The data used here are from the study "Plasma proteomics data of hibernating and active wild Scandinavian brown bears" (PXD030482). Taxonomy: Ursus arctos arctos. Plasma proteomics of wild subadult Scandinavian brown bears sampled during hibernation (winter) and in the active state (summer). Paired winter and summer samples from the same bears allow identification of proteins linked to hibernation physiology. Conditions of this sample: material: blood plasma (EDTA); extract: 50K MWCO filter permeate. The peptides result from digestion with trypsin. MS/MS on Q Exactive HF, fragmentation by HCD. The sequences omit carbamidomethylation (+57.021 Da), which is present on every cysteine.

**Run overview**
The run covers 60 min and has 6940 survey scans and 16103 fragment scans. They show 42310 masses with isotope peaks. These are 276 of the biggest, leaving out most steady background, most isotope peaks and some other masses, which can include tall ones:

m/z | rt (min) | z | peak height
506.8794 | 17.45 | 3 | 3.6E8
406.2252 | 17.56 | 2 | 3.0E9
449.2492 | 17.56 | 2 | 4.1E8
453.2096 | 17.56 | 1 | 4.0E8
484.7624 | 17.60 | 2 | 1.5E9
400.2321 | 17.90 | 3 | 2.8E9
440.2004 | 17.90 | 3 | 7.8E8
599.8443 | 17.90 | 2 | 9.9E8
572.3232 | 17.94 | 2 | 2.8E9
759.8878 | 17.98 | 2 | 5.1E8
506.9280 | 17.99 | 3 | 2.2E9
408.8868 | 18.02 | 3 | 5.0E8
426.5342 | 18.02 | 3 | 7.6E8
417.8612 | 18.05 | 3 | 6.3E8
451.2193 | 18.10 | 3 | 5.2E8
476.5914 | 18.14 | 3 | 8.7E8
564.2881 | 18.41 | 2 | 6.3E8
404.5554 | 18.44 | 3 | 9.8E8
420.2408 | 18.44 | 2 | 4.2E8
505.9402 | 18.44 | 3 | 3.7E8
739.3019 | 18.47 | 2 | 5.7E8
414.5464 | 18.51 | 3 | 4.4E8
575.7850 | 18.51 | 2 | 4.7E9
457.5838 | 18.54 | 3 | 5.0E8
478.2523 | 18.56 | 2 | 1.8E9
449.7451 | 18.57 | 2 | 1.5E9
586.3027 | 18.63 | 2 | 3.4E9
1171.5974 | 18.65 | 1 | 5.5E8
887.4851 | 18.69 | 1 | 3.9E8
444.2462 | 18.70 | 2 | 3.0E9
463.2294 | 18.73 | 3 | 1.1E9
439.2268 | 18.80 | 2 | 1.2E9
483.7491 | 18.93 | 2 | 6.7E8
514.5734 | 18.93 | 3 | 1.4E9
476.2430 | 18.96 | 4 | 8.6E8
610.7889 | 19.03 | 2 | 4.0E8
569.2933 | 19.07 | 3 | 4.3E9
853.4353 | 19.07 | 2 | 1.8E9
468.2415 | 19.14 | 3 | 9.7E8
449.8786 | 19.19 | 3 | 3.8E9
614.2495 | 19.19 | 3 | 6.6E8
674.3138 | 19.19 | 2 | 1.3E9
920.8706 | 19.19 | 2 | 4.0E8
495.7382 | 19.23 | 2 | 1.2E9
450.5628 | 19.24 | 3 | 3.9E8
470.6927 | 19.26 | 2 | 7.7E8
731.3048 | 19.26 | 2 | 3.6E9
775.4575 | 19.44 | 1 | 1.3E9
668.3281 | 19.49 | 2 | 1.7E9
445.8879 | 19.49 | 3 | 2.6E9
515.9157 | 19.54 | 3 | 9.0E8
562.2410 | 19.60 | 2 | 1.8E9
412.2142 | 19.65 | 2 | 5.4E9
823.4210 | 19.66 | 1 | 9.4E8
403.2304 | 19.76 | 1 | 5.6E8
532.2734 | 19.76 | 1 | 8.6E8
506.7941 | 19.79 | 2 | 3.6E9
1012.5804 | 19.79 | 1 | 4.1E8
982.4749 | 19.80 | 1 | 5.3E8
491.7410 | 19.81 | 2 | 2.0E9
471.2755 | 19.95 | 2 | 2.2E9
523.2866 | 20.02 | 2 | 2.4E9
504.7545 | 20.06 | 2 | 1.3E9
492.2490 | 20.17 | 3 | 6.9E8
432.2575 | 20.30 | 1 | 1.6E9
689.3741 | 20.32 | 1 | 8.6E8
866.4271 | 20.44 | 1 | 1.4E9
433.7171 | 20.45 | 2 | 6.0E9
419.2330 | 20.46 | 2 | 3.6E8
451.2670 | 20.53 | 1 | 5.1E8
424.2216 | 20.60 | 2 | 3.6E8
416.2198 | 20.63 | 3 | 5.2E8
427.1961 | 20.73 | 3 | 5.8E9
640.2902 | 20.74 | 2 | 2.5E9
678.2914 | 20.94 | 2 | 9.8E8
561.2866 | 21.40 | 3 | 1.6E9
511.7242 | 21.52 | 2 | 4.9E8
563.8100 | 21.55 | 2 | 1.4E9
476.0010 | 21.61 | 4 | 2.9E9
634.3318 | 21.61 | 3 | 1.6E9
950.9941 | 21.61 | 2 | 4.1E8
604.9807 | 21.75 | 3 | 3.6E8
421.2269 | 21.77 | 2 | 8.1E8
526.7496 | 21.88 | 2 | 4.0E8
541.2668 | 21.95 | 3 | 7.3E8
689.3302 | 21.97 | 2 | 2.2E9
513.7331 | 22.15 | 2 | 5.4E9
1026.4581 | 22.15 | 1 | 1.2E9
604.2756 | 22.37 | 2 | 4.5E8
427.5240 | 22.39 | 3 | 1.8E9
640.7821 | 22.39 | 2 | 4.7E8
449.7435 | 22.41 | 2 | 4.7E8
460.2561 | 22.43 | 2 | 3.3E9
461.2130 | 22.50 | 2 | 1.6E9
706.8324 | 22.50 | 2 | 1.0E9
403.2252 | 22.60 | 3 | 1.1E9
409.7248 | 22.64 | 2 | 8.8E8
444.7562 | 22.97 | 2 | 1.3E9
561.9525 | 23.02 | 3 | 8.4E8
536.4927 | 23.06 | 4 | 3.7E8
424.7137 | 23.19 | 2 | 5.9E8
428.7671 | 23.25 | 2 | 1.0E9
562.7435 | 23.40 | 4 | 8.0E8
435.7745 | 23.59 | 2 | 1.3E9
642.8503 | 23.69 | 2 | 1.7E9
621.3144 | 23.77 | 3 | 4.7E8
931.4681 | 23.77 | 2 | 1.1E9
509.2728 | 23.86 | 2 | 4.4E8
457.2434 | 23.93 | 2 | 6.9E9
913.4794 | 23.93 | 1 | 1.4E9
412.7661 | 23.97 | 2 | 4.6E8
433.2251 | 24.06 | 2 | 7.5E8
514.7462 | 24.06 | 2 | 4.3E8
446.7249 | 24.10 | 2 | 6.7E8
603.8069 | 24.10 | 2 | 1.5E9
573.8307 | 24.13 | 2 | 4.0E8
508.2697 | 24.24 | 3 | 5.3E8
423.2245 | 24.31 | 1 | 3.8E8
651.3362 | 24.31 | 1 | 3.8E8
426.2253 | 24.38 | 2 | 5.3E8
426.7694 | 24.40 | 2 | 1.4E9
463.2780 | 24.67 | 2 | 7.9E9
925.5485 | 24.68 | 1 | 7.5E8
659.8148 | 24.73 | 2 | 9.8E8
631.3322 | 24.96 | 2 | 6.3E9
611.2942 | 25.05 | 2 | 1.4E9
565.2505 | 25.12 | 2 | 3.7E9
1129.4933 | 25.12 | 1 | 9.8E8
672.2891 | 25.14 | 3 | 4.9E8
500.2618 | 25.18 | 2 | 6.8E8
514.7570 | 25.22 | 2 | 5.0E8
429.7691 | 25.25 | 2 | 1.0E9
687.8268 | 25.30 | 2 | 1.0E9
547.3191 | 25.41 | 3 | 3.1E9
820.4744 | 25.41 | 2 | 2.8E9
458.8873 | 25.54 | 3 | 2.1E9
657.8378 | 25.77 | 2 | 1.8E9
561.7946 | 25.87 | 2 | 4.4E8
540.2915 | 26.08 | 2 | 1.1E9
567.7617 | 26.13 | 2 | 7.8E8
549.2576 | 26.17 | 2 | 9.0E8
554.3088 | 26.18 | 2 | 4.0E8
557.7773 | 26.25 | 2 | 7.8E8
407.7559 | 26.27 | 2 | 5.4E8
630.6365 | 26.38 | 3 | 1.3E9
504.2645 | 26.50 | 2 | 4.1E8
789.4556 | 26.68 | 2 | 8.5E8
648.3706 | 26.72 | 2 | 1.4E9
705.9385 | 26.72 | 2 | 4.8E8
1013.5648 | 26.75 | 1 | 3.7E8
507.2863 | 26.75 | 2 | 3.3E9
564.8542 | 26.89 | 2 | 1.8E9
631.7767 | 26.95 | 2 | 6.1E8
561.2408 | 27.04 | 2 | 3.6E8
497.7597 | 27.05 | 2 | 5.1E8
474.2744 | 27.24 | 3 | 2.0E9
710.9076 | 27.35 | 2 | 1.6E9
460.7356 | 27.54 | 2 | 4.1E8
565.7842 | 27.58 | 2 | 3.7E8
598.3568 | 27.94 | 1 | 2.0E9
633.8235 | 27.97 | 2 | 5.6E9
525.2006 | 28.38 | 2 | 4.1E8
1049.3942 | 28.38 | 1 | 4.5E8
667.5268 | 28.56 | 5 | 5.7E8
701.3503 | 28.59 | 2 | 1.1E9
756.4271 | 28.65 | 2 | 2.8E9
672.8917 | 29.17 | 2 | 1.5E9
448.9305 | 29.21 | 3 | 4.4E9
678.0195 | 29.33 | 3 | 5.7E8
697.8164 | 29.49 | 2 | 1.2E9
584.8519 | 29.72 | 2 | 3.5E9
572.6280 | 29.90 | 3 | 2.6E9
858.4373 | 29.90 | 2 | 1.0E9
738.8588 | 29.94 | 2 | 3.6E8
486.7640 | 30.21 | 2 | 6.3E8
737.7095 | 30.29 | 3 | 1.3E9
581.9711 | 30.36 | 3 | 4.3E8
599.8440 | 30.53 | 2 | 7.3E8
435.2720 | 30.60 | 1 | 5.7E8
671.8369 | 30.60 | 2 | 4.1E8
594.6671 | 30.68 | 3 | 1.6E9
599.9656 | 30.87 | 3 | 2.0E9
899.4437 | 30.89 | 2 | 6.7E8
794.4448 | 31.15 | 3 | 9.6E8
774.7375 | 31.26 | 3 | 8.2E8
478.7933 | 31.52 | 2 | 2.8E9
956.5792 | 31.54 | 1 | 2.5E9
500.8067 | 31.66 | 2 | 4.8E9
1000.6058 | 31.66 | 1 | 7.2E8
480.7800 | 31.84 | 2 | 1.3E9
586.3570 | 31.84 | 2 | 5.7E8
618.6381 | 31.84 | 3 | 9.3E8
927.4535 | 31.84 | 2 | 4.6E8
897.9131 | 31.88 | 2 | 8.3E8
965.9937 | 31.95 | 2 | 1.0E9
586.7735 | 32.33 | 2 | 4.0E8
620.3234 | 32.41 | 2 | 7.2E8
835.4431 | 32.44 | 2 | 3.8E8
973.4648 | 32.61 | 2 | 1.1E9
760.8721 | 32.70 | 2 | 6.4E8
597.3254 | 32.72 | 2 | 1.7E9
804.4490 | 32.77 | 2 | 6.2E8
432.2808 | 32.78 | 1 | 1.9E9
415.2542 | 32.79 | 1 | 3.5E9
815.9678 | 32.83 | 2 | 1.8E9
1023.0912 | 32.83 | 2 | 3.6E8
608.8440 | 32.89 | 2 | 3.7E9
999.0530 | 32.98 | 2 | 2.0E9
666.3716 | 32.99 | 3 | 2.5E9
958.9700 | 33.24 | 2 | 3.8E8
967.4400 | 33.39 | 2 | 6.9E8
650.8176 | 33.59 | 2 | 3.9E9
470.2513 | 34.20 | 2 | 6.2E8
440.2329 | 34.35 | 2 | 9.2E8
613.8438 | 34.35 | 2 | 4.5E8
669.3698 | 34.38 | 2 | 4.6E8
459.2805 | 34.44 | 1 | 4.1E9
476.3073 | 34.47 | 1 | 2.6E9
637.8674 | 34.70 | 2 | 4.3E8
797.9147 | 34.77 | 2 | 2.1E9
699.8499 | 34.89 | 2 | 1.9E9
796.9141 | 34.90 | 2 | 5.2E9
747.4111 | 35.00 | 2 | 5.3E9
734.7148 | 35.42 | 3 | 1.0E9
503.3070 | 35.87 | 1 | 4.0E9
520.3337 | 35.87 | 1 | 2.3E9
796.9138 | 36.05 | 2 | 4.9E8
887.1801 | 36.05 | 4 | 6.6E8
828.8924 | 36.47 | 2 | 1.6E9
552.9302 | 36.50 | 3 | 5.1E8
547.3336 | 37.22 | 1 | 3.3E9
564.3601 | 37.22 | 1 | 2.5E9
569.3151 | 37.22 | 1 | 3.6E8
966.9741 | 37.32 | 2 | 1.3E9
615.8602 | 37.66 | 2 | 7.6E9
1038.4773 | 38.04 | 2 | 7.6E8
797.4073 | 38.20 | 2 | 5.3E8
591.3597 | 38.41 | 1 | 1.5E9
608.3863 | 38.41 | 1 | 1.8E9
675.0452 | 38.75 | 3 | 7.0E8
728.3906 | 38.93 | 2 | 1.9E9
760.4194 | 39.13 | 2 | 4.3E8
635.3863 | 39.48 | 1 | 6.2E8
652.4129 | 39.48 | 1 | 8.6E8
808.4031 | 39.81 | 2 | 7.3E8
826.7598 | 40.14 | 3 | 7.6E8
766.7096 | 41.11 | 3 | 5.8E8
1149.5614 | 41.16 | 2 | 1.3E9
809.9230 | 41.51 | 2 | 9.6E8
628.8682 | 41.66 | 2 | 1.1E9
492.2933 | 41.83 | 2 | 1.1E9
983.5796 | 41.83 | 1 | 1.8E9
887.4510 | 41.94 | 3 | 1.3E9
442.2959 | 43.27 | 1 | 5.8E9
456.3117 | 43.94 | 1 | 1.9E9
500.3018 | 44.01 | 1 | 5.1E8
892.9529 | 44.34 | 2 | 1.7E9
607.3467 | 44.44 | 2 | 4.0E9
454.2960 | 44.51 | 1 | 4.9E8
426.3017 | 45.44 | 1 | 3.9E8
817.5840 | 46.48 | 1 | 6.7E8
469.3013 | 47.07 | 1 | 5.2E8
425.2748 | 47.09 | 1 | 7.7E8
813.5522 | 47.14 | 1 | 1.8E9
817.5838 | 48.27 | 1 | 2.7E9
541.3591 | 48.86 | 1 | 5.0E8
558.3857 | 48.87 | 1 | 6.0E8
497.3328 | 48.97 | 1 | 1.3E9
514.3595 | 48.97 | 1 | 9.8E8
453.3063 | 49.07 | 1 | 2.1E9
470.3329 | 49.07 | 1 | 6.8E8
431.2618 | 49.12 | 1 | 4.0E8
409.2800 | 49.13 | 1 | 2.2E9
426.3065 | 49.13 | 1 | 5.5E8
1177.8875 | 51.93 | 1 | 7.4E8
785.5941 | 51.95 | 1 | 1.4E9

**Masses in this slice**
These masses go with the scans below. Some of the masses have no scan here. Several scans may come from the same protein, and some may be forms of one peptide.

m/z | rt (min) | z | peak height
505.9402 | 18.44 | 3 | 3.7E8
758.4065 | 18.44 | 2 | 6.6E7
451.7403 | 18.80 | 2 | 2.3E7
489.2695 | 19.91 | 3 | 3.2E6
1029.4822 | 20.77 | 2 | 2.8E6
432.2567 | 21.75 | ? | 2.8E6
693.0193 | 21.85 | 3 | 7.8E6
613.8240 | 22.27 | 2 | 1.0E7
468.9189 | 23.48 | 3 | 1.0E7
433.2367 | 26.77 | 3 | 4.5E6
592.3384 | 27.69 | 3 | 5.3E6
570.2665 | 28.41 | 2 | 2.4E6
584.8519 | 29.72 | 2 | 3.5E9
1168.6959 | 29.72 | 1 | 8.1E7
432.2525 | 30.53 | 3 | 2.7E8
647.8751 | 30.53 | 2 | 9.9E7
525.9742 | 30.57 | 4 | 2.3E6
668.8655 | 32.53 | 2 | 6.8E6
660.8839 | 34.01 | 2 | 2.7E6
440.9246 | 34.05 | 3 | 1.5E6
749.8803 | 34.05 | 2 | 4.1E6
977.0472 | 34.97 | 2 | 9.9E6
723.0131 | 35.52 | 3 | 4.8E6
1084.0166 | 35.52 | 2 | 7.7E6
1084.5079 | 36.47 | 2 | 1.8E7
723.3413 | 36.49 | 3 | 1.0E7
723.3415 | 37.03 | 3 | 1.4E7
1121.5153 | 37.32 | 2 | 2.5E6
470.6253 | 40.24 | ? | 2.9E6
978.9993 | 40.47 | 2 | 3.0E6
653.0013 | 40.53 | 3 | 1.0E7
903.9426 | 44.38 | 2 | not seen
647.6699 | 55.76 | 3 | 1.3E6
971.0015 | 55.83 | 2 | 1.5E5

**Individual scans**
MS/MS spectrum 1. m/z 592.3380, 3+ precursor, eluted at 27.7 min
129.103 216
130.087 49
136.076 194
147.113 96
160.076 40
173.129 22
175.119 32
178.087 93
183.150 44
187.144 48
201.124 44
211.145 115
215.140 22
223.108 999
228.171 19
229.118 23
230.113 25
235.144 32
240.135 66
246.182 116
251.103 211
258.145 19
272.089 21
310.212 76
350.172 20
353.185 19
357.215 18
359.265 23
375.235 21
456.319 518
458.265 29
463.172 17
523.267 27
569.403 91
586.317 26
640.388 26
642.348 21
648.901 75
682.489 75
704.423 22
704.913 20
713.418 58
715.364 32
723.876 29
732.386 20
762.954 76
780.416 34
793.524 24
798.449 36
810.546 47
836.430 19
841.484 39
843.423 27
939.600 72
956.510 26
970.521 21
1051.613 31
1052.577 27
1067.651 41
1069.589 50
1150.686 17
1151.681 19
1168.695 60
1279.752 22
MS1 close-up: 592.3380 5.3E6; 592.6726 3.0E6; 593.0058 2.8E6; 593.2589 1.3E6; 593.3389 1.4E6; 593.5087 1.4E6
Assigned peaks:
147.11: y1 +K
246.18: y2 +V
359.27: y3 +L
456.32: y4 +P
569.40: y5 +I
682.49: y6 +L
810.55: y7 +Q
1067.65: y9 +QE
1168.70: y10 +T
648.90: y11^2+ +K
713.42: y12^2+ +E
762.95: y13^2+ +V
251.10: b2 +SY
350.17: b3 +V
129.10: y1-H2O
130.09: y1-NH3
228.17: y2-H2O
793.52: y7-NH3
1150.69: y10-H2O
640.39: y11-NH3^2+
704.91: y12-NH3^2+
223.11: a2
183.15: int IP-CO
201.12: int VE-CO
211.15: int IP
229.12: int VE
230.11: int TQ
240.14: int EK-H2O
258.15: int EK
310.21: int PLV
357.22: int VEK
458.27: int VEKT
136.08: imm. Y
1151.68: y10-H2O M+1
Candidate sequences: {"SYVEKTQEQLIPLVK": "99%"}
Protein: Apolipoprotein A-II (APOA2, A0A384CVS6, Ursus maritimus)

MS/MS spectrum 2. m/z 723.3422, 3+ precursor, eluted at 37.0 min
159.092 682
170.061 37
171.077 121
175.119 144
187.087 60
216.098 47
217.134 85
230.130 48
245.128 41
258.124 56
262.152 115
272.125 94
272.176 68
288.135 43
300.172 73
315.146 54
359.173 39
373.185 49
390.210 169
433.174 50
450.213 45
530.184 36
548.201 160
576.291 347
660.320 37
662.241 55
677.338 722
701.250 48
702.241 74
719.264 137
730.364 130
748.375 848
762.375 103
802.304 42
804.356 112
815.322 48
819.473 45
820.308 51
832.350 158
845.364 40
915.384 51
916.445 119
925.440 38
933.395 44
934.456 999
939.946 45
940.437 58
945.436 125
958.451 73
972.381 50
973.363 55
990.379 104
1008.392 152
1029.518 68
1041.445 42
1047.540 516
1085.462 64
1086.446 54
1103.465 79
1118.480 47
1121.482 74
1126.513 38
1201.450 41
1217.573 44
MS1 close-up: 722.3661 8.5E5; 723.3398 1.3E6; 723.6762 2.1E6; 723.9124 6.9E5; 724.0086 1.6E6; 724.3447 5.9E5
Assigned peaks:
175.12: y1 +R
262.15: y2 +S
390.21: y3 +Q
576.29: y4 +W
677.34: y5 +T
748.38: y6 +A
934.46: y7 +W
1047.54: y8 +I
939.95: y16^2+
1008.39: b10
1121.48: b11 +I
245.13: y2-NH3
373.19: y3-NH3
730.36: y6-H2O
916.45: y7-H2O
171.08: b2-H2O
272.13: b3-H2O
820.31: b8-NH3
990.38: b10-H2O
1103.47: b11-H2O
216.10: int QS
230.13: int WA-CO
258.12: int WA
272.18: int IW-CO
288.14: int TW
300.17: int IW
315.15: int WQ
359.17: int WAT
433.17: int PN(deam)GY
548.20: int PN(deam)GYD
662.24: int PN(deam)GYDN
159.09: imm. W
Candidate sequences: {"TSTPN(deam)GYDNGIIWATWQSR": "50%", "TSTPNGYDN(deam)GIIWATWQSR": "40%"}
The fragments leave the site open.
Protein: Fibrinogen gamma chain (FGG, A0A452RFM3, Ursus americanus)

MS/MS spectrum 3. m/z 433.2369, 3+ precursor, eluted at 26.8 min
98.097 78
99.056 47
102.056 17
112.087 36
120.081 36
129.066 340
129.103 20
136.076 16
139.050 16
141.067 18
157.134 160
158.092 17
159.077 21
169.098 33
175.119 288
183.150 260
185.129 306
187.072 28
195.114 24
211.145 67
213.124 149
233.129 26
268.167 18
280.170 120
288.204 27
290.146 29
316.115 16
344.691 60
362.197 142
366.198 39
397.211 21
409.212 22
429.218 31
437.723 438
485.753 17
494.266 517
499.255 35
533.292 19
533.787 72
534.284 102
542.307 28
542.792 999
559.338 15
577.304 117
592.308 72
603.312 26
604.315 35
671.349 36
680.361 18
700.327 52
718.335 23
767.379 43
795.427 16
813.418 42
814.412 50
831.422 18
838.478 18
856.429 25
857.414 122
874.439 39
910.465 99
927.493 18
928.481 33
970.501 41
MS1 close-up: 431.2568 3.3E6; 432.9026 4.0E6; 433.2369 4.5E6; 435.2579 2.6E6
Assigned peaks:
857.41: y7
970.50: y8 +L
485.75: y8^2+
534.28: y9^2+ +P
344.69: b6^2+
409.21: b7^2+ +E
129.10: y1-H2O
592.31: y5-NH3
213.12: b2-NH3
671.35: b6-NH3
102.06: imm. E
120.08: imm. F
Candidate sequences: {"TKPLM(ox)TEFSVK with an M+1 precursor": "45%"}
Protein: Inter-alpha-trypsin inhibitor heavy chain H5 (ITIH5, A0A8M1H047, Ursus maritimus), if the peptide is right

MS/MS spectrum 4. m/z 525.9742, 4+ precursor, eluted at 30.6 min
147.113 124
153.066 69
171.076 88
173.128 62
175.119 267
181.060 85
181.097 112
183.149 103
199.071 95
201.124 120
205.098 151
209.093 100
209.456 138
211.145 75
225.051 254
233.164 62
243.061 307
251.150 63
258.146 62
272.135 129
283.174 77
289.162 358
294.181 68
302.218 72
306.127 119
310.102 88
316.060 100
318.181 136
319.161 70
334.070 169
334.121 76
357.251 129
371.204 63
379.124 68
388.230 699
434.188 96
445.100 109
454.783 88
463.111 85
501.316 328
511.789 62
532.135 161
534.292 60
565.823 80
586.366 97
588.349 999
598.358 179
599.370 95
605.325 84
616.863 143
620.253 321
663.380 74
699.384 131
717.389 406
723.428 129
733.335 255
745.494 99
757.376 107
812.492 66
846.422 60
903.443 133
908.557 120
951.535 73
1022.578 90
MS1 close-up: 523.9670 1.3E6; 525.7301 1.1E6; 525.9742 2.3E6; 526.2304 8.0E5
Assigned peaks: no assignments
Candidate sequences: no peptide assigned

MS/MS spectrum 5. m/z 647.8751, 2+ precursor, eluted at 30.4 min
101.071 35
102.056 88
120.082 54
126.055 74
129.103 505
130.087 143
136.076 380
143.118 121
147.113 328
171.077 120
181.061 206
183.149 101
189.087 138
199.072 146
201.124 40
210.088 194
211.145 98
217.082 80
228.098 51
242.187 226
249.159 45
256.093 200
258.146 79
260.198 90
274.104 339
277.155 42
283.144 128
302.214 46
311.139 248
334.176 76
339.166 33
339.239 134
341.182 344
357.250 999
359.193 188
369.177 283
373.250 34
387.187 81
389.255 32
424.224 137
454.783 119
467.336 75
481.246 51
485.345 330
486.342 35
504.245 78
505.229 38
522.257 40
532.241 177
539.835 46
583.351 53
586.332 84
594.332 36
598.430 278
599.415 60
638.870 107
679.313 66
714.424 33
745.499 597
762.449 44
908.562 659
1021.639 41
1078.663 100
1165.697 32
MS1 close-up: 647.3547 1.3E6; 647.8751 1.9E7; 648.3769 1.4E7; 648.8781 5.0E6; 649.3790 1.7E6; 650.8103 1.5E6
Assigned peaks:
147.11: y1 +K
260.20: y2 +L
357.25: y3 +P
485.35: y4 +K
598.43: y5 +L
745.50: y6 +F
373.25: y6^2+
908.56: y7 +Y
454.78: y7^2+
1021.64: y8 +L
1078.66: y9 +G
539.84: y9^2+
1165.70: y10 +S
583.35: y10^2+
217.08: b2 +ES
274.10: b3 +G
387.19: b4 +L
129.10: y1-H2O
130.09: y1-NH3
242.19: y2-H2O
339.24: y3-H2O
467.34: y4-H2O
199.07: b2-H2O
256.09: b3-H2O
369.18: b4-H2O
532.24: b5-H2O
679.31: b6-H2O
102.06: a1
189.09: a2
359.19: a4
638.87: prec-H2O^2+
183.15: int PL-CO
211.15: int PL
249.16: int LY-CO
258.15: int SGL
277.16: int LY
283.14: int YF-CO
311.14: int YF
334.18: int GLY
389.26: int FLK
424.22: int LYF
481.25: int GLYF
120.08: imm. F
136.08: imm. Y
Candidate sequences: {"ESGLYFLKPLK": "99%"}
Protein: Fibrinogen gamma chain (FGG, A0A452RFM3, Ursus americanus)

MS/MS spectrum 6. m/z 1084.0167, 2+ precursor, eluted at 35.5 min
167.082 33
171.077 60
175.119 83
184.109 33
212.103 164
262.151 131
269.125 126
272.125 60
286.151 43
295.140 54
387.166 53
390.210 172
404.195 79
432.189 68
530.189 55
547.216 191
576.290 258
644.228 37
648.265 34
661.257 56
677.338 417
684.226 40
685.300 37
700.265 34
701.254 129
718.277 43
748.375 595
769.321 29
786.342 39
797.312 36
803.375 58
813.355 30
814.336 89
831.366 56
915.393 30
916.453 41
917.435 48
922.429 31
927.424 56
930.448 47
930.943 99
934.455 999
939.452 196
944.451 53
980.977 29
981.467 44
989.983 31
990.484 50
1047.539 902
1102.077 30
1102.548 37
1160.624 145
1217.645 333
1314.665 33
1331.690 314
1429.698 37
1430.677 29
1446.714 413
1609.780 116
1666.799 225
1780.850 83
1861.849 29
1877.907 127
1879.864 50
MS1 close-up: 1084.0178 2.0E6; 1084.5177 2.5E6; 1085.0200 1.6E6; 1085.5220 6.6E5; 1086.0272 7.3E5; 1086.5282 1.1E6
Assigned peaks:
175.12: y1 +R
262.15: y2 +S
390.21: y3 +Q
576.29: y4 +W
677.34: y5 +T
748.38: y6 +A
934.46: y7 +W
1047.54: y8 +I
1160.62: y9 +I
1217.65: y10 +G
1331.69: y11 +N
1446.71: y12 +D
1609.78: y13 +Y
1666.80: y14 +G
1780.85: y15 +N
1877.91: y16 +P
939.45: y16^2+
989.98: y17^2+ +T
916.45: y7-H2O
917.44: y7-NH3
1314.67: y11-NH3
1429.70: y12-NH3
930.45: y16-H2O^2+
930.94: y16-NH3^2+
980.98: y17-H2O^2+
981.47: y17-NH3^2+
171.08: b2-H2O
272.13: b3-H2O
184.11: int PN-CO
212.10: int PN
269.13: int PNG
432.19: int PNGY
547.22: int PNGYD
661.26: int PNGYDN
990.48: y17^2+ M+1
Candidate sequences: {"TSTPNGYDNGIIWATWQSR": "99%"}
Protein: Fibrinogen gamma chain (FGG, A0A452RFM3, Ursus americanus)

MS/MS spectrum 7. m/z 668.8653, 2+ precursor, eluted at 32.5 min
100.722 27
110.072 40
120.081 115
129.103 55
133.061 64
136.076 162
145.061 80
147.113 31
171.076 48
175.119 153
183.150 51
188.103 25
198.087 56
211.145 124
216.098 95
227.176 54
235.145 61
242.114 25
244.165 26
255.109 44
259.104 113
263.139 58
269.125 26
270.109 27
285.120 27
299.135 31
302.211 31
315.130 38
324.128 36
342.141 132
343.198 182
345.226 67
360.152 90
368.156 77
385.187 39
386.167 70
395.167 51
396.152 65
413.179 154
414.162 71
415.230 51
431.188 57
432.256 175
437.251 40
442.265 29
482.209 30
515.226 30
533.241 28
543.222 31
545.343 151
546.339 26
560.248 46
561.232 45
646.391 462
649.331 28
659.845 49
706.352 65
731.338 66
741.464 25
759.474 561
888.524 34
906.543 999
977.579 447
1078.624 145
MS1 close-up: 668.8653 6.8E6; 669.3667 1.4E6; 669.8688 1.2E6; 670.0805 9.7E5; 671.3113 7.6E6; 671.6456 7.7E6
Assigned peaks:
175.12: y1 +R
345.23: y3 +GL
432.26: y4 +S
545.34: y5 +I
646.39: y6 +T
759.47: y7 +L
906.54: y8 +F
977.58: y9 +A
1078.62: y10 +T
145.06: b2 +SG
259.10: b3 +N
360.15: b4 +T
431.19: b5 +A
415.23: y4-NH3
741.46: y7-H2O
888.52: y8-H2O
342.14: b4-H2O
413.18: b5-H2O
414.16: b5-NH3
560.25: b6-H2O
561.23: b6-NH3
188.10: int NT-CO
198.09: int NT-H2O
216.10: int NT
120.08: imm. F
Candidate sequences: {"SGNTAFLTISGLR": "75%"}

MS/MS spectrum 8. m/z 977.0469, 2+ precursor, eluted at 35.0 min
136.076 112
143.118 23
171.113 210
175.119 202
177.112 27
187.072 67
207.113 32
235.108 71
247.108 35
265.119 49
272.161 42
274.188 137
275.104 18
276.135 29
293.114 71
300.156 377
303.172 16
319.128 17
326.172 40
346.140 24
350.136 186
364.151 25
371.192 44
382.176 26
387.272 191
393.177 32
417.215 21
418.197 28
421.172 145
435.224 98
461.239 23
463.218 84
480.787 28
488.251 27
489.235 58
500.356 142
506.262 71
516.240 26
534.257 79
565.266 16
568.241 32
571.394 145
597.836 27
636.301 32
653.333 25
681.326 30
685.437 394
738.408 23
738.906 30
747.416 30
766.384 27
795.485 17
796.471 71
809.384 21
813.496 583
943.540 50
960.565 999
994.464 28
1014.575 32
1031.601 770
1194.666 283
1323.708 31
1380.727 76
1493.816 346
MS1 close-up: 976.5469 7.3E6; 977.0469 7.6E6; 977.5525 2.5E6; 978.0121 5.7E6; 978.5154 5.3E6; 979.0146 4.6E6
Assigned peaks: no assignments
Candidate sequences: no reliable match

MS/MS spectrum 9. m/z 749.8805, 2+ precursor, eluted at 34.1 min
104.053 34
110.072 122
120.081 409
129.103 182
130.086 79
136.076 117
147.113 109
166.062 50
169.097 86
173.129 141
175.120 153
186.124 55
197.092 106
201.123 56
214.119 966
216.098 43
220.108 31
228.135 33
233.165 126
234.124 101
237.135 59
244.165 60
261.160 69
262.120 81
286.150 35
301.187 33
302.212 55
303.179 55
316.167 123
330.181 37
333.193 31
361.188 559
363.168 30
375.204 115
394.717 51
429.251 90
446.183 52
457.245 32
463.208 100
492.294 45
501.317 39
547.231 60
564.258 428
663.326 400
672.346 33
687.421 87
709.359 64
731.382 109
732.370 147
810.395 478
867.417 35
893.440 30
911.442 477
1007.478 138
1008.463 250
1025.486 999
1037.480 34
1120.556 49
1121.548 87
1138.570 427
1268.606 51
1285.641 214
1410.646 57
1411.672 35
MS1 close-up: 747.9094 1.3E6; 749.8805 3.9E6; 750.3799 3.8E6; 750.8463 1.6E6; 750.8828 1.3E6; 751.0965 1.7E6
Assigned peaks:
175.12: y1 +R
303.18: y2 +Q
463.21: y3 +C
564.26: y4 +T
663.33: y5 +V
810.40: y6 +F
911.44: y7 +T
1025.49: y8 +N
1138.57: y9 +L
1285.64: y10 +F
214.12: b2 +VN
361.19: b3 +F
286.15: y2-NH3
446.18: y3-NH3
547.23: y4-NH3
893.44: y7-H2O
1007.48: y8-H2O
1008.46: y8-NH3
1120.56: y9-H2O
1121.55: y9-NH3
1268.61: y10-NH3
197.09: b2-NH3
457.25: b4-NH3
186.12: a2
333.19: a3
173.13: int VT-CO
201.12: int VT
216.10: int NT
228.14: int LN
233.17: int FL-CO
234.12: int NF-CO
261.16: int FL
262.12: int NF
363.17: int NTF
375.20: int NFL
120.08: imm. F
Candidate sequences: {"VNFLNTFVTCQR": "99%"}
Protein: Complement component 4 binding protein alpha (A0A452S6A7, Ursus americanus)

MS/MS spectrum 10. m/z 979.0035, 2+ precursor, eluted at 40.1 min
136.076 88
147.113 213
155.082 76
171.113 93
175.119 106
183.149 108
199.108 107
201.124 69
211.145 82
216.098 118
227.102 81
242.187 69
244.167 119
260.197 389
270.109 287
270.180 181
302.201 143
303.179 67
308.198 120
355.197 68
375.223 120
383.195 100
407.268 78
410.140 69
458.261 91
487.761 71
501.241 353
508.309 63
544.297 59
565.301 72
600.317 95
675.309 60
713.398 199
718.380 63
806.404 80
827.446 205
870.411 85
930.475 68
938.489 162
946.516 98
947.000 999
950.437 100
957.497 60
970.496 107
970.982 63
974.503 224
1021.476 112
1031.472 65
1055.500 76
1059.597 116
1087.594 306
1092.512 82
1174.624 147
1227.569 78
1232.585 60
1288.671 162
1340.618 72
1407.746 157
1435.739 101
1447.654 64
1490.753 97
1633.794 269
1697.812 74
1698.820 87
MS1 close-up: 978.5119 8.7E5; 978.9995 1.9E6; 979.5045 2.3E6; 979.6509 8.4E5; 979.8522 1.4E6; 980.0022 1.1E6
Assigned peaks:
147.11: y1 +K
260.20: y2 +L
375.22: y3 +D
870.41: y7
501.24: b5
600.32: b6 +V
713.40: b7 +I
827.45: b8 +N
974.50: b9 +F
487.76: b9^2+
1087.59: b10 +L
544.30: b10^2+
1174.62: b11 +S
1288.67: b12 +N
1435.74: b13 +F
718.38: b13^2+
1697.81: b15 +M(ox)D
242.19: y2-H2O
458.26: y4-CH4SO
806.40: y7-CH4SO
1227.57: y10-NH3
957.50: b9-NH3
1633.79: b15-CH4SO
946.52: a9
1059.60: a10
1407.75: a13
947.00: prec-CH4SO^2+
970.50: prec-NH3^2+
410.14: int FM(ox)D
1698.82: b15 M+1
Candidate sequences: {"RAGTDVINFLSNFM(ox)DLK": "90%"}
Protein: Apolipoprotein A-II (APOA2, A0A384CVS6, Ursus maritimus)

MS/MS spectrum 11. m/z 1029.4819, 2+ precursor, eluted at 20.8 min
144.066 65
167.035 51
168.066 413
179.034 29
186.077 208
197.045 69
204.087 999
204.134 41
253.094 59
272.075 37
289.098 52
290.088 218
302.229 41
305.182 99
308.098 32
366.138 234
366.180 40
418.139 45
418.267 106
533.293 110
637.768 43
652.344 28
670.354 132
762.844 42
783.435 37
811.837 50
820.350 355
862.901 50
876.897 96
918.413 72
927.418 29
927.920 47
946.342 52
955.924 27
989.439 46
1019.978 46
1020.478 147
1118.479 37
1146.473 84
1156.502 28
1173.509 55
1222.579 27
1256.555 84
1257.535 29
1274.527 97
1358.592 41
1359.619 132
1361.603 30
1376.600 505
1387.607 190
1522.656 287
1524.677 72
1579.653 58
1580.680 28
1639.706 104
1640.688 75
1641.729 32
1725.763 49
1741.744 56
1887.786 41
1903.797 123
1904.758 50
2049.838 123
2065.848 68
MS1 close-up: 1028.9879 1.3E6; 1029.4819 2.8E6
Assigned peaks:
204.13: y2 +GK
305.18: y3 +T
418.27: y4 +I
533.29: y5 +D
670.35: y6 +H
783.44: y7 +I
289.10: b2 +CQ
418.14: b3 +E
946.34: b7
1146.47: b9 +TV
1274.53: b10 +Q
637.77: b10^2+
1387.61: b11 +I
1524.68: b12 +H
762.84: b12^2+
1639.71: b13 +D
820.35: b13^2+
876.90: b14^2+ +I
927.42: b15^2+ +T
955.92: b16^2+ +G
652.34: y6-H2O
272.08: b2-NH3
811.84: b13-NH3^2+
918.41: b15-H2O^2+
1118.48: a9
1359.62: a11
1019.98: prec-H2O^2+
1020.48: prec-NH3^2+
366.18: int IHD
927.92: b15^2+ M+1
Candidate sequences: {"CQEPCRDTVQIHDITGK with an M+1 precursor": "99%"}
Protein: Fibrinogen gamma chain (FGG, A0A452RFM3, Ursus americanus)

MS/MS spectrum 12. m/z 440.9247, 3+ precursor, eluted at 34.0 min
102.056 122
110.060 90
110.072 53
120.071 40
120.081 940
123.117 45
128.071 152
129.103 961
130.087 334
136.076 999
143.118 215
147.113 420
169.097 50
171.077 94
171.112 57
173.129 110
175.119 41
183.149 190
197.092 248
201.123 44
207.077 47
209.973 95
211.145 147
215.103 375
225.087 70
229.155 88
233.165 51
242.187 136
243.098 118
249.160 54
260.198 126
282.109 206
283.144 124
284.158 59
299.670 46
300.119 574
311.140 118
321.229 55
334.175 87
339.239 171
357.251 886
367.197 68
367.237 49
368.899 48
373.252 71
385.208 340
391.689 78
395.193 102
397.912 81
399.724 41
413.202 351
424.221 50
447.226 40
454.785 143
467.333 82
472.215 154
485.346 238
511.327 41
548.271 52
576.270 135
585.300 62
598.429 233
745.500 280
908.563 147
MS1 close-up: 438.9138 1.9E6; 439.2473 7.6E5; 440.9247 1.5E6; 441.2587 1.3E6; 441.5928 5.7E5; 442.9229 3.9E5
Compared with scan 5, this peptide measures about 26.02 Da heavier. Shared peaks include that scan's y2, y3, y4, y5, y6, y6^2+, y7 and y7^2+. Shifted by that mass: scan 5's b2 to 243.10, b3 to 300.12, b4 to 413.20.
Assigned peaks:
147.11: y1 +K
260.20: y2 +L
357.25: y3 +P
485.35: y4 +K
598.43: y5 +L
745.50: y6 +F
373.25: y6^2+
908.56: y7 +Y
454.79: y7^2+
511.33: y8^2+ +L
243.10: b2 +(+26)-ES
300.12: b3 +G
413.20: b4 +L
576.27: b5 +Y
129.10: y1-H2O
130.09: y1-NH3
242.19: y2-H2O
339.24: y3-H2O
467.33: y4-H2O
225.09: b2-H2O
282.11: b3-H2O
395.19: b4-H2O
128.07: a1
215.10: a2
385.21: a4
548.27: a5
143.12: int GL-CO
171.11: int GL
183.15: int PL-CO
211.15: int PL
283.14: int YF-CO
311.14: int YF
334.18: int GLY
424.22: int LYF
102.06: imm. E
120.08: imm. F
136.08: imm. Y
Candidate sequences: {"(+26)-ESGLYFLKPLK": "90%"}
Protein: Fibrinogen gamma chain (FGG, A0A452RFM3, Ursus americanus)

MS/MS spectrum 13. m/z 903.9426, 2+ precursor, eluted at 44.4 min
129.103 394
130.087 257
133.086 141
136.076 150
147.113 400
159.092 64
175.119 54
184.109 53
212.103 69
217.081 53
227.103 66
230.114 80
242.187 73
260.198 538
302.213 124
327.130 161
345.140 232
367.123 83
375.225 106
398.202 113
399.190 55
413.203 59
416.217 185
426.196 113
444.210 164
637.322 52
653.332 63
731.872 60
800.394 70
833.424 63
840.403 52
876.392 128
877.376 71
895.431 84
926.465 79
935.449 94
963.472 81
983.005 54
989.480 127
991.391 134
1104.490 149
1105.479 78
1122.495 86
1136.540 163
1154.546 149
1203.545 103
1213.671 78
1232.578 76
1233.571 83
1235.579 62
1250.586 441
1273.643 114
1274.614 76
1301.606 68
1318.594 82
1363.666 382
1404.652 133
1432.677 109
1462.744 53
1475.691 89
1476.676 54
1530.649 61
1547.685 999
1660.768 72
Assigned peaks: no assignments
Candidate sequences: unknown

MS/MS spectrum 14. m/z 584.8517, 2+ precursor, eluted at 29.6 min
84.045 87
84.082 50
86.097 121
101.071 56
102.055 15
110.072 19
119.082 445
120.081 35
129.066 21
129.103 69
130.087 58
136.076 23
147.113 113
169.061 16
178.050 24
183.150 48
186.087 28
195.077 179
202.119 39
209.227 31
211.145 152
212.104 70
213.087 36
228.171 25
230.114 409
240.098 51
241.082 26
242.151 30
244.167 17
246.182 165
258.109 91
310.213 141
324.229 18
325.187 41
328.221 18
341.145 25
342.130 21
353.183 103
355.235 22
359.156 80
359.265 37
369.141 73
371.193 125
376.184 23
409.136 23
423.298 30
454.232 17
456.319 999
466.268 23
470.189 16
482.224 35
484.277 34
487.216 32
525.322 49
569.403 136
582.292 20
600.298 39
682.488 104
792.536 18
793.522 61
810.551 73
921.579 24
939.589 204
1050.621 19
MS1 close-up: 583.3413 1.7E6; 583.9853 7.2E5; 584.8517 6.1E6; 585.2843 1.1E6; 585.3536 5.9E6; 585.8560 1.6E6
Compared with scan 1, this peptide measures about 606.30 Da lighter. The peaks in common include that scan's y1, y2, y3, y4, y5, y6 and y7.
Assigned peaks:
147.11: y1 +K
246.18: y2 +V
359.27: y3 +L
456.32: y4 +P
569.40: y5 +I
682.49: y6 +L
810.55: y7 +Q
939.59: y8 +E
230.11: b2 +TQ
359.16: b3 +E
487.22: b4 +Q
600.30: b5 +L
129.10: y1-H2O
130.09: y1-NH3
228.17: y2-H2O
793.52: y7-NH3
921.58: y8-H2O
1050.62: y9-NH3
525.32: y9-H2O^2+
212.10: b2-H2O
213.09: b2-NH3
341.15: b3-H2O
342.13: b3-NH3
470.19: b4-NH3
582.29: b5-H2O
202.12: a2
183.15: int IP-CO
211.15: int IP
240.10: int QE-H2O
242.15: int QL
258.11: int QE
310.21: int PLV
324.23: int LIP
353.18: int EQL-H2O
355.24: int QLI
371.19: int EQL
423.30: int IPLV
484.28: int EQLI
84.05: imm. E-H2O
84.08: imm. K-NH3
86.10: imm. L/I
101.07: imm. Q
102.06: imm. E
Candidate sequences: {"TQEQLIPLVK": "99%"}
Protein: Apolipoprotein A-II (APOA2, A0A384CVS6, Ursus maritimus)

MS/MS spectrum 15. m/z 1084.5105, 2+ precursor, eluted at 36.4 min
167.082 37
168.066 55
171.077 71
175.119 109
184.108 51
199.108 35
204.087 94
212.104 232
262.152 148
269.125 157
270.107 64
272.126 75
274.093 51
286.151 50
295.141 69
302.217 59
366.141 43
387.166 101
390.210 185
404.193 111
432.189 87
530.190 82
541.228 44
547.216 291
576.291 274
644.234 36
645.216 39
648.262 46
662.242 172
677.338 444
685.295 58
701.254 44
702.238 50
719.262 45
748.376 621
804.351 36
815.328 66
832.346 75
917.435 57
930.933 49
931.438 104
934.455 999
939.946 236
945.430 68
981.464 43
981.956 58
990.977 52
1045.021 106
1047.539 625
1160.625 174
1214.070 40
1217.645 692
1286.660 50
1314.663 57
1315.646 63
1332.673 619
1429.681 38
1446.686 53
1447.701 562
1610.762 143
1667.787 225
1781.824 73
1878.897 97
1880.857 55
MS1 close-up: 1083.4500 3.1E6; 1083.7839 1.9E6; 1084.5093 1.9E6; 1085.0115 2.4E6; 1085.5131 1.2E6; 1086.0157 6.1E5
Relative to scan 6, the neutral mass is about 0.99 Da heavier. The peaks in common include scan 6's y3, y4, y5, y6, y7, y8, y9 and y10. Shifted by that mass: scan 6's y11 to 1332.67, y12 to 1447.70, y13 to 1610.76, y14 to 1667.79, y15 to 1781.82.
Assigned peaks:
175.12: y1 +R
262.15: y2 +S
390.21: y3 +Q
576.29: y4 +W
677.34: y5 +T
748.38: y6 +A
934.46: y7 +W
1047.54: y8 +I
1160.63: y9 +I
1217.65: y10 +G
1332.67: y11 +N(deam)
1447.70: y12 +D
1610.76: y13 +Y
1667.79: y14 +G
1781.82: y15 +N
1878.90: y16 +P
939.95: y16^2+
917.44: y7-NH3
1314.66: y11-H2O
1315.65: y11-NH3
1429.68: y12-H2O
930.93: y16-H2O^2+
931.44: y16-NH3^2+
981.46: y17-H2O^2+
981.96: y17-NH3^2+
171.08: b2-H2O
272.13: b3-H2O
541.23: b6-NH3
184.11: int PN-CO
199.11: int TP
212.10: int PN
269.13: int PNG
432.19: int PNGY
547.22: int PNGYD
662.24: int PNGYDN(deam)
Candidate sequences: {"TSTPNGYDN(deam)GIIWATWQSR": "99%"}
Protein: Fibrinogen gamma chain (FGG, A0A452RFM3, Ursus americanus)

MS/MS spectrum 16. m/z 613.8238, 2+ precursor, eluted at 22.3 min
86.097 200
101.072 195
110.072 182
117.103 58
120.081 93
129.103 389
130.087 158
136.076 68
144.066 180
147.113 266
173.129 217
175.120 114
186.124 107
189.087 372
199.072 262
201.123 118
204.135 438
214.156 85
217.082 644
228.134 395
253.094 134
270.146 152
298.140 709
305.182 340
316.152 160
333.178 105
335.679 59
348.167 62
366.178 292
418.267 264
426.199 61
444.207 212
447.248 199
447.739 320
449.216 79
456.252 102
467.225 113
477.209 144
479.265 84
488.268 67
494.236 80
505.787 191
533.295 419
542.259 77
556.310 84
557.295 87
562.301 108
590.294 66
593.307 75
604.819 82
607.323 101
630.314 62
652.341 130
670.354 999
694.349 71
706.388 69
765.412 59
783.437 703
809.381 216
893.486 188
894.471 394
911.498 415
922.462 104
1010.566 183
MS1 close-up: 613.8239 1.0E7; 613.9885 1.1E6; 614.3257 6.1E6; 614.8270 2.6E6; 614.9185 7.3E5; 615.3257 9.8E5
Assigned peaks:
147.11: y1 +K
204.14: y2 +G
305.18: y3 +T
418.27: y4 +I
533.30: y5 +D
670.35: y6 +H
335.68: y6^2+
783.44: y7 +I
911.50: y8 +Q
456.25: y8^2+
1010.57: y9 +V
505.79: y9^2+
556.31: y10^2+ +T
217.08: b2 +DT
316.15: b3 +V
444.21: b4 +Q
557.30: b5 +I
694.35: b6 +H
809.38: b7 +D
922.46: b8 +I
129.10: y1-H2O
130.09: y1-NH3
186.12: y2-H2O
652.34: y6-H2O
893.49: y8-H2O
894.47: y8-NH3
447.25: y8-H2O^2+
447.74: y8-NH3^2+
199.07: b2-H2O
298.14: b3-H2O
426.20: b4-H2O
189.09: a2
604.82: prec-H2O^2+
173.13: int TV-CO
201.12: int TV
228.13: int VQ
253.09: int HD
366.18: int IHD
467.23: int HDIT
479.27: int IHDI
494.24: int QIHD
86.10: imm. L/I
101.07: imm. Q
110.07: imm. H
Candidate sequences: {"DTVQIHDITGK": "99%"}
Protein: Fibrinogen gamma chain (FGG, A0A452RFM3, Ursus americanus)

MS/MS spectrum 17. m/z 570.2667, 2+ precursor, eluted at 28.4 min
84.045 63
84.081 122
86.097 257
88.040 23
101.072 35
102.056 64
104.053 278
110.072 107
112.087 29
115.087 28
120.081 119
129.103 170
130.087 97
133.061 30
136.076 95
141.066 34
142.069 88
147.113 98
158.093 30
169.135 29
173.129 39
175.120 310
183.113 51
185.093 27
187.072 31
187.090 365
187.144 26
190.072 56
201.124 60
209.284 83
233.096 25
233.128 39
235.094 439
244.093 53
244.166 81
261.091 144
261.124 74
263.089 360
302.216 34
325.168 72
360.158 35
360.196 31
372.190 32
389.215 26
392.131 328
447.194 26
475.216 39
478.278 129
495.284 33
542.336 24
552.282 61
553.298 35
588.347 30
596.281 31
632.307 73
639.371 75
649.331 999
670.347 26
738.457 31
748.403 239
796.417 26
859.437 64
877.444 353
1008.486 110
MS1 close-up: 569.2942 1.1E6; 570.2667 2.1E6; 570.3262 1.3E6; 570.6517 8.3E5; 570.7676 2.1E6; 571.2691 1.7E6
Assigned peaks:
175.12: y1 +R
389.22: y3 +VD
552.28: y4 +Y
649.33: y5 +P
325.17: y5^2+
748.40: y6 +V
877.44: y7 +E
1008.49: y8 +M
263.09: b2 +MM
392.13: b3 +E
158.09: y1-NH3
372.19: y3-NH3
632.31: y5-NH3
859.44: y7-H2O
235.09: a2
233.10: int ME-CO
233.13: int PY-CO
261.09: int ME
261.12: int PY
360.16: int MEV
360.20: int VPY
84.05: imm. E-H2O
88.04: imm. D
102.06: imm. E
104.05: imm. M
112.09: imm. R-NH3
136.08: imm. Y
Candidate sequences: {"MMEVPYVDR": "99%"}
Protein: Coagulation factor X (F10, A0A452R3F7, Ursus americanus)

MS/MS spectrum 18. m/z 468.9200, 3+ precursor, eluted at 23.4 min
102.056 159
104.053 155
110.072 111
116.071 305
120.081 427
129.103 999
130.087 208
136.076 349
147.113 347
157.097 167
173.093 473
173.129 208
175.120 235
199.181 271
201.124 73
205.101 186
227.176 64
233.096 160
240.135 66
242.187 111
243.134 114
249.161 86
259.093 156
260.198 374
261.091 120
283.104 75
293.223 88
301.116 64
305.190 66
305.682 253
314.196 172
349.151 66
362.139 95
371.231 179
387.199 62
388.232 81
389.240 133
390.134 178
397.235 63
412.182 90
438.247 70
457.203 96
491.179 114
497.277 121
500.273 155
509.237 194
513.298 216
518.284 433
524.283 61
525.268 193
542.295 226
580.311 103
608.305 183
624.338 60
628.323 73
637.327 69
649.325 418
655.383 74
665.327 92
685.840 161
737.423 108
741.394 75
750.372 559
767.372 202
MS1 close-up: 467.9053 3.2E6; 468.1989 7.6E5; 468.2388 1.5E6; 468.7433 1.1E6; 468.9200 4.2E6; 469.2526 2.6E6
Assigned peaks:
147.11: y1 +K
260.20: y2 +L
389.24: y3 +E
518.28: y4 +E
649.33: y5 +M
750.37: y6 +T
242.19: b2 +LK
371.23: b3 +E
542.30: b5 +NG
655.38: b6 +L
129.10: y1-H2O
130.09: y1-NH3
500.27: y4-H2O
637.33: y11-H2O^2+
524.28: b5-H2O
525.27: b5-NH3
283.10: int ENG-H2O
301.12: int ENG
362.14: int TME
390.13: int MEE
491.18: int TMEE
102.06: imm. E
104.05: imm. M
Candidate sequences: {"LKENGLTMEELK": "99%"}
Protein: a variant or close relative of Complement component 4 binding protein beta (C4BPB, A0A452S6F2, Ursus americanus)

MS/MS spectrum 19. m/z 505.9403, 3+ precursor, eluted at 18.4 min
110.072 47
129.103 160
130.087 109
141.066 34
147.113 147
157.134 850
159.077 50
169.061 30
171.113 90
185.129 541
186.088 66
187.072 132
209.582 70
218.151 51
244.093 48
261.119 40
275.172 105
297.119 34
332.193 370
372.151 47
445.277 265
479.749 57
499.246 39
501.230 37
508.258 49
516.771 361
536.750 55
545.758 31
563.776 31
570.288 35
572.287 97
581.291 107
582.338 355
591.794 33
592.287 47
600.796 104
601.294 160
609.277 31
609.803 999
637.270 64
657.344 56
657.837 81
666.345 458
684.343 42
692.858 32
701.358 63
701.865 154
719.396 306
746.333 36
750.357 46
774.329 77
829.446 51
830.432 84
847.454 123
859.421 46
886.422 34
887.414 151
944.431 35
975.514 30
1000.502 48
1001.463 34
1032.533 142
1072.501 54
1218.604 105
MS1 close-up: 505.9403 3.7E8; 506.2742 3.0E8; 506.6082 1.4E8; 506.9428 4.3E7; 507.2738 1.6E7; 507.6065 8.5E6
Assigned peaks:
147.11: y1 +K
218.15: y2 +A
275.17: y3 +G
332.19: y4 +G
445.28: y5 +L
582.34: y6 +H
719.40: y7 +H
847.45: y8 +Q
975.51: y9 +Q
1032.53: y10 +G
516.77: y10^2+
581.29: y11^2+ +E
1218.60: y12 +G
609.80: y12^2+
666.35: y13^2+ +I
701.87: y14^2+ +A
185.13: b2 +LA
129.10: y1-H2O
130.09: y1-NH3
830.43: y8-NH3
479.75: y9-NH3^2+
508.26: y10-NH3^2+
572.29: y11-H2O^2+
600.80: y12-H2O^2+
601.29: y12-NH3^2+
657.34: y13-H2O^2+
657.84: y13-NH3^2+
692.86: y14-H2O^2+
157.13: a2
159.08: int GE-CO
169.06: int GE-H2O
171.11: int IG
186.09: int GQ
187.07: int GE
244.09: int GEG
372.15: int GEGQ
110.07: imm. H
Candidate sequences: {"LAIGEGQQHHLGGAK": "99%"}
Protein: Fibrinogen gamma chain (FGG, A0A452RFM3, Ursus americanus)

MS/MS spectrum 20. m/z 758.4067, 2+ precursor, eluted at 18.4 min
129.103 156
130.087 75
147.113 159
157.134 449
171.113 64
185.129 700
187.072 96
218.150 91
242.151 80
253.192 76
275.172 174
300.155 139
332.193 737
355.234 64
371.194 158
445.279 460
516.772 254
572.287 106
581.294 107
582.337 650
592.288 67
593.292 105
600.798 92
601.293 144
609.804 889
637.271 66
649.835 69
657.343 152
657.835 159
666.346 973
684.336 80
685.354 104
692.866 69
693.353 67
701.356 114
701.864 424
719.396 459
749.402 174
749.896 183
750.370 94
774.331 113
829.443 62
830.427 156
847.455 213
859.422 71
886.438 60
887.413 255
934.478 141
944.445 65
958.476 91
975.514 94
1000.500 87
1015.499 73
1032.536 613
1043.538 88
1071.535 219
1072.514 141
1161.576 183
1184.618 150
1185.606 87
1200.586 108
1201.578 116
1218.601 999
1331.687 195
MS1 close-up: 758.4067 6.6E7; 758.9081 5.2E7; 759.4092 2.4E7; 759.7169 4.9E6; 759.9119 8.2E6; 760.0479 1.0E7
Same neutral mass as scan 19, at another charge and at about the same time. Recurring here: that scan's y9, y10, y10^2+, y11^2+, y12, y12^2+, y13^2+ and y14^2+.
Assigned peaks:
147.11: y1 +K
218.15: y2 +A
275.17: y3 +G
332.19: y4 +G
445.28: y5 +L
582.34: y6 +H
719.40: y7 +H
847.46: y8 +Q
975.51: y9 +Q
1032.54: y10 +G
516.77: y10^2+
1161.58: y11 +E
581.29: y11^2+
1218.60: y12 +G
609.80: y12^2+
1331.69: y13 +I
666.35: y13^2+
701.86: y14^2+ +A
185.13: b2 +LA
355.23: b4 +IG
934.48: b9
1071.54: b10 +H
1184.62: b11 +L
649.84: b13^2+ +GG
685.35: b14^2+ +A
129.10: y1-H2O
130.09: y1-NH3
830.43: y8-NH3
572.29: y11-H2O^2+
1200.59: y12-H2O
1201.58: y12-NH3
600.80: y12-H2O^2+
601.29: y12-NH3^2+
657.34: y13-H2O^2+
657.84: y13-NH3^2+
692.87: y14-H2O^2+
693.35: y14-NH3^2+
157.13: a2
1043.54: a10
749.40: prec-H2O^2+
749.90: prec-NH3^2+
171.11: int IG
187.07: int GE
242.15: int AIG
300.16: int IGE
371.19: int AIGE
Candidate sequences: {"LAIGEGQQHHLGGAK": "99%"}
Protein: Fibrinogen gamma chain (FGG, A0A452RFM3, Ursus americanus)

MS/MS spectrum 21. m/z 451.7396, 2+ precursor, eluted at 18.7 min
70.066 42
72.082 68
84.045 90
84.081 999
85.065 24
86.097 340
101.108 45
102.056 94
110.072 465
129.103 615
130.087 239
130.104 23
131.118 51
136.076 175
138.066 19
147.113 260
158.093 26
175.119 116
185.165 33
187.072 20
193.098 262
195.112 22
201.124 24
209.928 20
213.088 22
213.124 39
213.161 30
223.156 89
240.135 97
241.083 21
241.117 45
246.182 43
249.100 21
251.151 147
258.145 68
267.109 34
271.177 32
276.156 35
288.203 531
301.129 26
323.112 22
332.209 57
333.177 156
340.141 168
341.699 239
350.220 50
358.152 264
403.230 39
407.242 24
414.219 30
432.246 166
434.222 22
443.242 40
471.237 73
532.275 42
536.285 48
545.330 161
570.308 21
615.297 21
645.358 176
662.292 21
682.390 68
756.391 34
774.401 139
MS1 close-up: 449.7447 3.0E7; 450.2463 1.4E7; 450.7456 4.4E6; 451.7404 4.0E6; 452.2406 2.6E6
Assigned peaks:
147.11: y1 +K
276.16: y2 +E
333.18: y3 +G
432.25: y4 +V
545.33: y5 +L
682.39: y6 +H
341.70: y6^2+
358.15: b3 +GYH
471.24: b4 +L
570.31: b5 +V
129.10: y1-H2O
130.09: y1-NH3
258.15: y2-H2O
340.14: b3-H2O
193.10: a2
443.24: a4
185.17: int LV-CO
187.07: int GE
213.16: int LV
223.16: int HL-CO
251.15: int HL
301.13: int YH
350.22: int HLV
407.24: int HLVG
72.08: imm. V
84.05: imm. E-H2O
84.08: imm. K-NH3
86.10: imm. L/I
101.11: imm. K
102.06: imm. E
110.07: imm. H
136.08: imm. Y
130.10: y1-H2O M+1
Candidate sequences: {"GYHLVGEK": "99%"}
Protein: Complement component 4 binding protein beta (C4BPB, A0A452S6F2, Ursus americanus)
Probable second peptide in the scan: KEIEDLR, charge 2, m/z 451.75; its peaks: y1 175.12, y2 288.20, y3 403.23, y4 532.28, b5 615.30, y5 645.36, y6 774.40

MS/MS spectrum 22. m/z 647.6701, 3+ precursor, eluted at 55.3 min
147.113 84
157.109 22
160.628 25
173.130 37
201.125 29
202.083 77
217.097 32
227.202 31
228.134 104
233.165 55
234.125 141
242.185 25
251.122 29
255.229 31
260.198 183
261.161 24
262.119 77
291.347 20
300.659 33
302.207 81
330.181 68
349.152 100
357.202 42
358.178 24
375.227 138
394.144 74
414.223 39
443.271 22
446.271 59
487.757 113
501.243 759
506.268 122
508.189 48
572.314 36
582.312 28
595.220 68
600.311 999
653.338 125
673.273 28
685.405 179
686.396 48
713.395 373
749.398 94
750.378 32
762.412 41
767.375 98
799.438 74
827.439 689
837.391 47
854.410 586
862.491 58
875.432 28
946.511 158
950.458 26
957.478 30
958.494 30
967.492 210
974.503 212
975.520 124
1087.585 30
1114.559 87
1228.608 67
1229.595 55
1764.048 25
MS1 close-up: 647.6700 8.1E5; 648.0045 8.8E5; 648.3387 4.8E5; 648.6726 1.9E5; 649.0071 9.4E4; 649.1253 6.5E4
Compared with scan 10, the neutral mass is about 16.00 Da lighter. Shared peaks include scan 10's b7, b8, b9, b9^2+, b10, y1, y2 and y3. Shifted by that mass: that scan's y7 to 854.41.
Assigned peaks:
147.11: y1 +K
260.20: y2 +L
375.23: y3 +D
506.27: y4 +M
653.34: y5 +F
767.38: y6 +N
854.41: y7 +S
967.49: y8 +L
1114.56: y9 +F
1228.61: y10 +N
501.24: b5
251.12: b5^2+
600.31: b6 +V
300.66: b6^2+
713.40: b7 +I
357.20: b7^2+
827.44: b8 +N
414.22: b8^2+
974.50: b9 +F
487.76: b9^2+
1087.59: b10 +L
242.19: y2-H2O
950.46: y8-NH3
957.48: b9-NH3
572.31: a6
685.41: a7
799.44: a8
946.51: a9
173.13: int LS-CO
201.13: int LS
202.08: int SN
228.13: int IN
233.17: int FL-CO
234.13: int NF-CO
261.16: int FL
262.12: int NF
349.15: int SNF
394.14: int FMD
508.19: int NFMD
Candidate sequences: {"RAGTDVINFLSNFMDLK": "99%"}
Protein: Apolipoprotein A-II (APOA2, A0A384CVS6, Ursus maritimus)

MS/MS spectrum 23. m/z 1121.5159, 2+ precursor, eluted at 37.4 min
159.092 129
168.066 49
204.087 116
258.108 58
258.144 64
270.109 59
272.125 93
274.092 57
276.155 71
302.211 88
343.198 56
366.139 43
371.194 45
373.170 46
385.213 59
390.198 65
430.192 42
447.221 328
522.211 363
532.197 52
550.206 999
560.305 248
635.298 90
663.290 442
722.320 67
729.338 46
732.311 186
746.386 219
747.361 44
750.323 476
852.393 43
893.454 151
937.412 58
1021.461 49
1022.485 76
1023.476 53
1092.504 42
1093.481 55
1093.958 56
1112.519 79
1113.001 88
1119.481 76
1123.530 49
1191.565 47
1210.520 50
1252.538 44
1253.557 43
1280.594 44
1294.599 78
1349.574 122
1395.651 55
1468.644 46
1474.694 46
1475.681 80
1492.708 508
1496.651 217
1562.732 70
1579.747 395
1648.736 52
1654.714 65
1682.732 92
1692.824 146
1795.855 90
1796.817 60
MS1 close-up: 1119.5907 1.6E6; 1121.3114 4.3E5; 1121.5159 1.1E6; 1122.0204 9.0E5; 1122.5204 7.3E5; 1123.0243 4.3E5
Assigned peaks:
276.16: y2 +EK
390.20: y3 +N
447.22: y4 +G
560.31: y5 +L
746.39: y6 +W
893.45: y7 +F
1022.49: y8 +E
1123.53: y9 +T
1294.60: y11 +GN
1395.65: y12 +T
1492.71: y13 +P
1579.75: y14 +S
1692.82: y15 +L
550.21: b5
663.29: b6 +L
750.32: b7 +S
1119.48: b11
1349.57: b13 +TE
1496.65: b14 +F
1682.73: b15 +W
258.14: y2-H2O
373.17: y3-NH3
430.19: y4-NH3
1474.69: y13-H2O
1475.68: y13-NH3
1562.73: y14-NH3
532.20: b5-H2O
732.31: b7-H2O
522.21: a5
722.32: a7
1468.64: a14
1112.52: prec-H2O^2+
1113.00: prec-NH3^2+
159.09: imm. W
Candidate sequences: {"EGFGHLSPTGNTEFWLGNEK + a sodium ion in place of a proton (+21.982 Da) (site open)": "90%"}
Protein: Fibrinogen gamma chain (FGG, A0A452RFM3, Ursus americanus)

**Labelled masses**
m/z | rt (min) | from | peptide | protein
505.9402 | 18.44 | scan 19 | LAIGEGQQHHLGGAK | FGG
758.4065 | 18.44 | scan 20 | LAIGEGQQHHLGGAK | FGG
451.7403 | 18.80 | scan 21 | GYHLVGEK | C4BPB
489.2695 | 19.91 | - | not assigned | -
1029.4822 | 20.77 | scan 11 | CQEPCRDTVQIHDITGK with an M+1 precursor | FGG
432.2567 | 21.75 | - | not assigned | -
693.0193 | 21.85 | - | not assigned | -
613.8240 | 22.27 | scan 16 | DTVQIHDITGK | FGG
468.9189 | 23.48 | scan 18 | LKENGLTMEELK | a variant or close relative of C4BPB
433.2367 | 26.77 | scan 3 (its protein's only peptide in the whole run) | TKPLM(ox)TEFSVK with an M+1 precursor (only a guess) | ITIH5, if the peptide is right (rests on one peptide)
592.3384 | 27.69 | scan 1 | SYVEKTQEQLIPLVK | APOA2
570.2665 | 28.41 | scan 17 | MMEVPYVDR | F10
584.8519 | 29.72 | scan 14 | TQEQLIPLVK | APOA2
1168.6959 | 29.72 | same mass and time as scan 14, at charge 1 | TQEQLIPLVK | APOA2
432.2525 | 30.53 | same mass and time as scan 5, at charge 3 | ESGLYFLKPLK | FGG
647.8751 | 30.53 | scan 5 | ESGLYFLKPLK | FGG
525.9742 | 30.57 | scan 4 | not assigned | -
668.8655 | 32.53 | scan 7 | SGNTAFLTISGLR (uncertain) | -
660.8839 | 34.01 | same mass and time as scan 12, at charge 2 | (+26)-ESGLYFLKPLK | FGG
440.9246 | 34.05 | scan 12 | (+26)-ESGLYFLKPLK | FGG
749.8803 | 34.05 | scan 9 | VNFLNTFVTCQR | Complement component 4 binding protein alpha (A0A452S6A7)
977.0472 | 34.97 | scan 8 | not assigned | -
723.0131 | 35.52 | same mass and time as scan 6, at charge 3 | TSTPNGYDNGIIWATWQSR | FGG
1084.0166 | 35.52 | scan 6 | TSTPNGYDNGIIWATWQSR | FGG
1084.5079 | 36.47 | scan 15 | TSTPNGYDN(deam)GIIWATWQSR | FGG
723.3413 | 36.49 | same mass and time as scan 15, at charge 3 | TSTPNGYDN(deam)GIIWATWQSR | FGG
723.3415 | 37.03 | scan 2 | TSTPN(deam)GYDNGIIWATWQSR (site uncertain) | FGG
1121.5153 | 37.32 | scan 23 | EGFGHLSPTGNTEFWLGNEK plus a sodium ion in place of a proton (+21.982 Da), site not determined | FGG
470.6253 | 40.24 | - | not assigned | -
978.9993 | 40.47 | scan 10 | RAGTDVINFLSNFM(ox)DLK | APOA2
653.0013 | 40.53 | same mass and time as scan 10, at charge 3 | RAGTDVINFLSNFM(ox)DLK | APOA2
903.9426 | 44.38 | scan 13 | not assigned | -
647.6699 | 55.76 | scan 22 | RAGTDVINFLSNFMDLK | APOA2
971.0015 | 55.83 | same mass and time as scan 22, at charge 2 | RAGTDVINFLSNFMDLK | APOA2

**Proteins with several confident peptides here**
- Scans 1, 10, 14 and 22: 3 peptides of Apolipoprotein A-II (APOA2, A0A384CVS6, Ursus maritimus). These scans cover residues 63-94 of its 111 residues.
- Scans 2, 5, 6, 11, 12, 15, 16, 19, 20 and 23: 6 peptides of Fibrinogen gamma chain (FGG, A0A452RFM3, Ursus americanus). These scans cover residues 161-177, 189-199, 239-258, 383-401 and 418-432 of its 437 residues.
- Scans 18 and 21: 2 peptides of Complement component 4 binding protein beta (C4BPB, A0A452S6F2, Ursus americanus) or of its close relatives.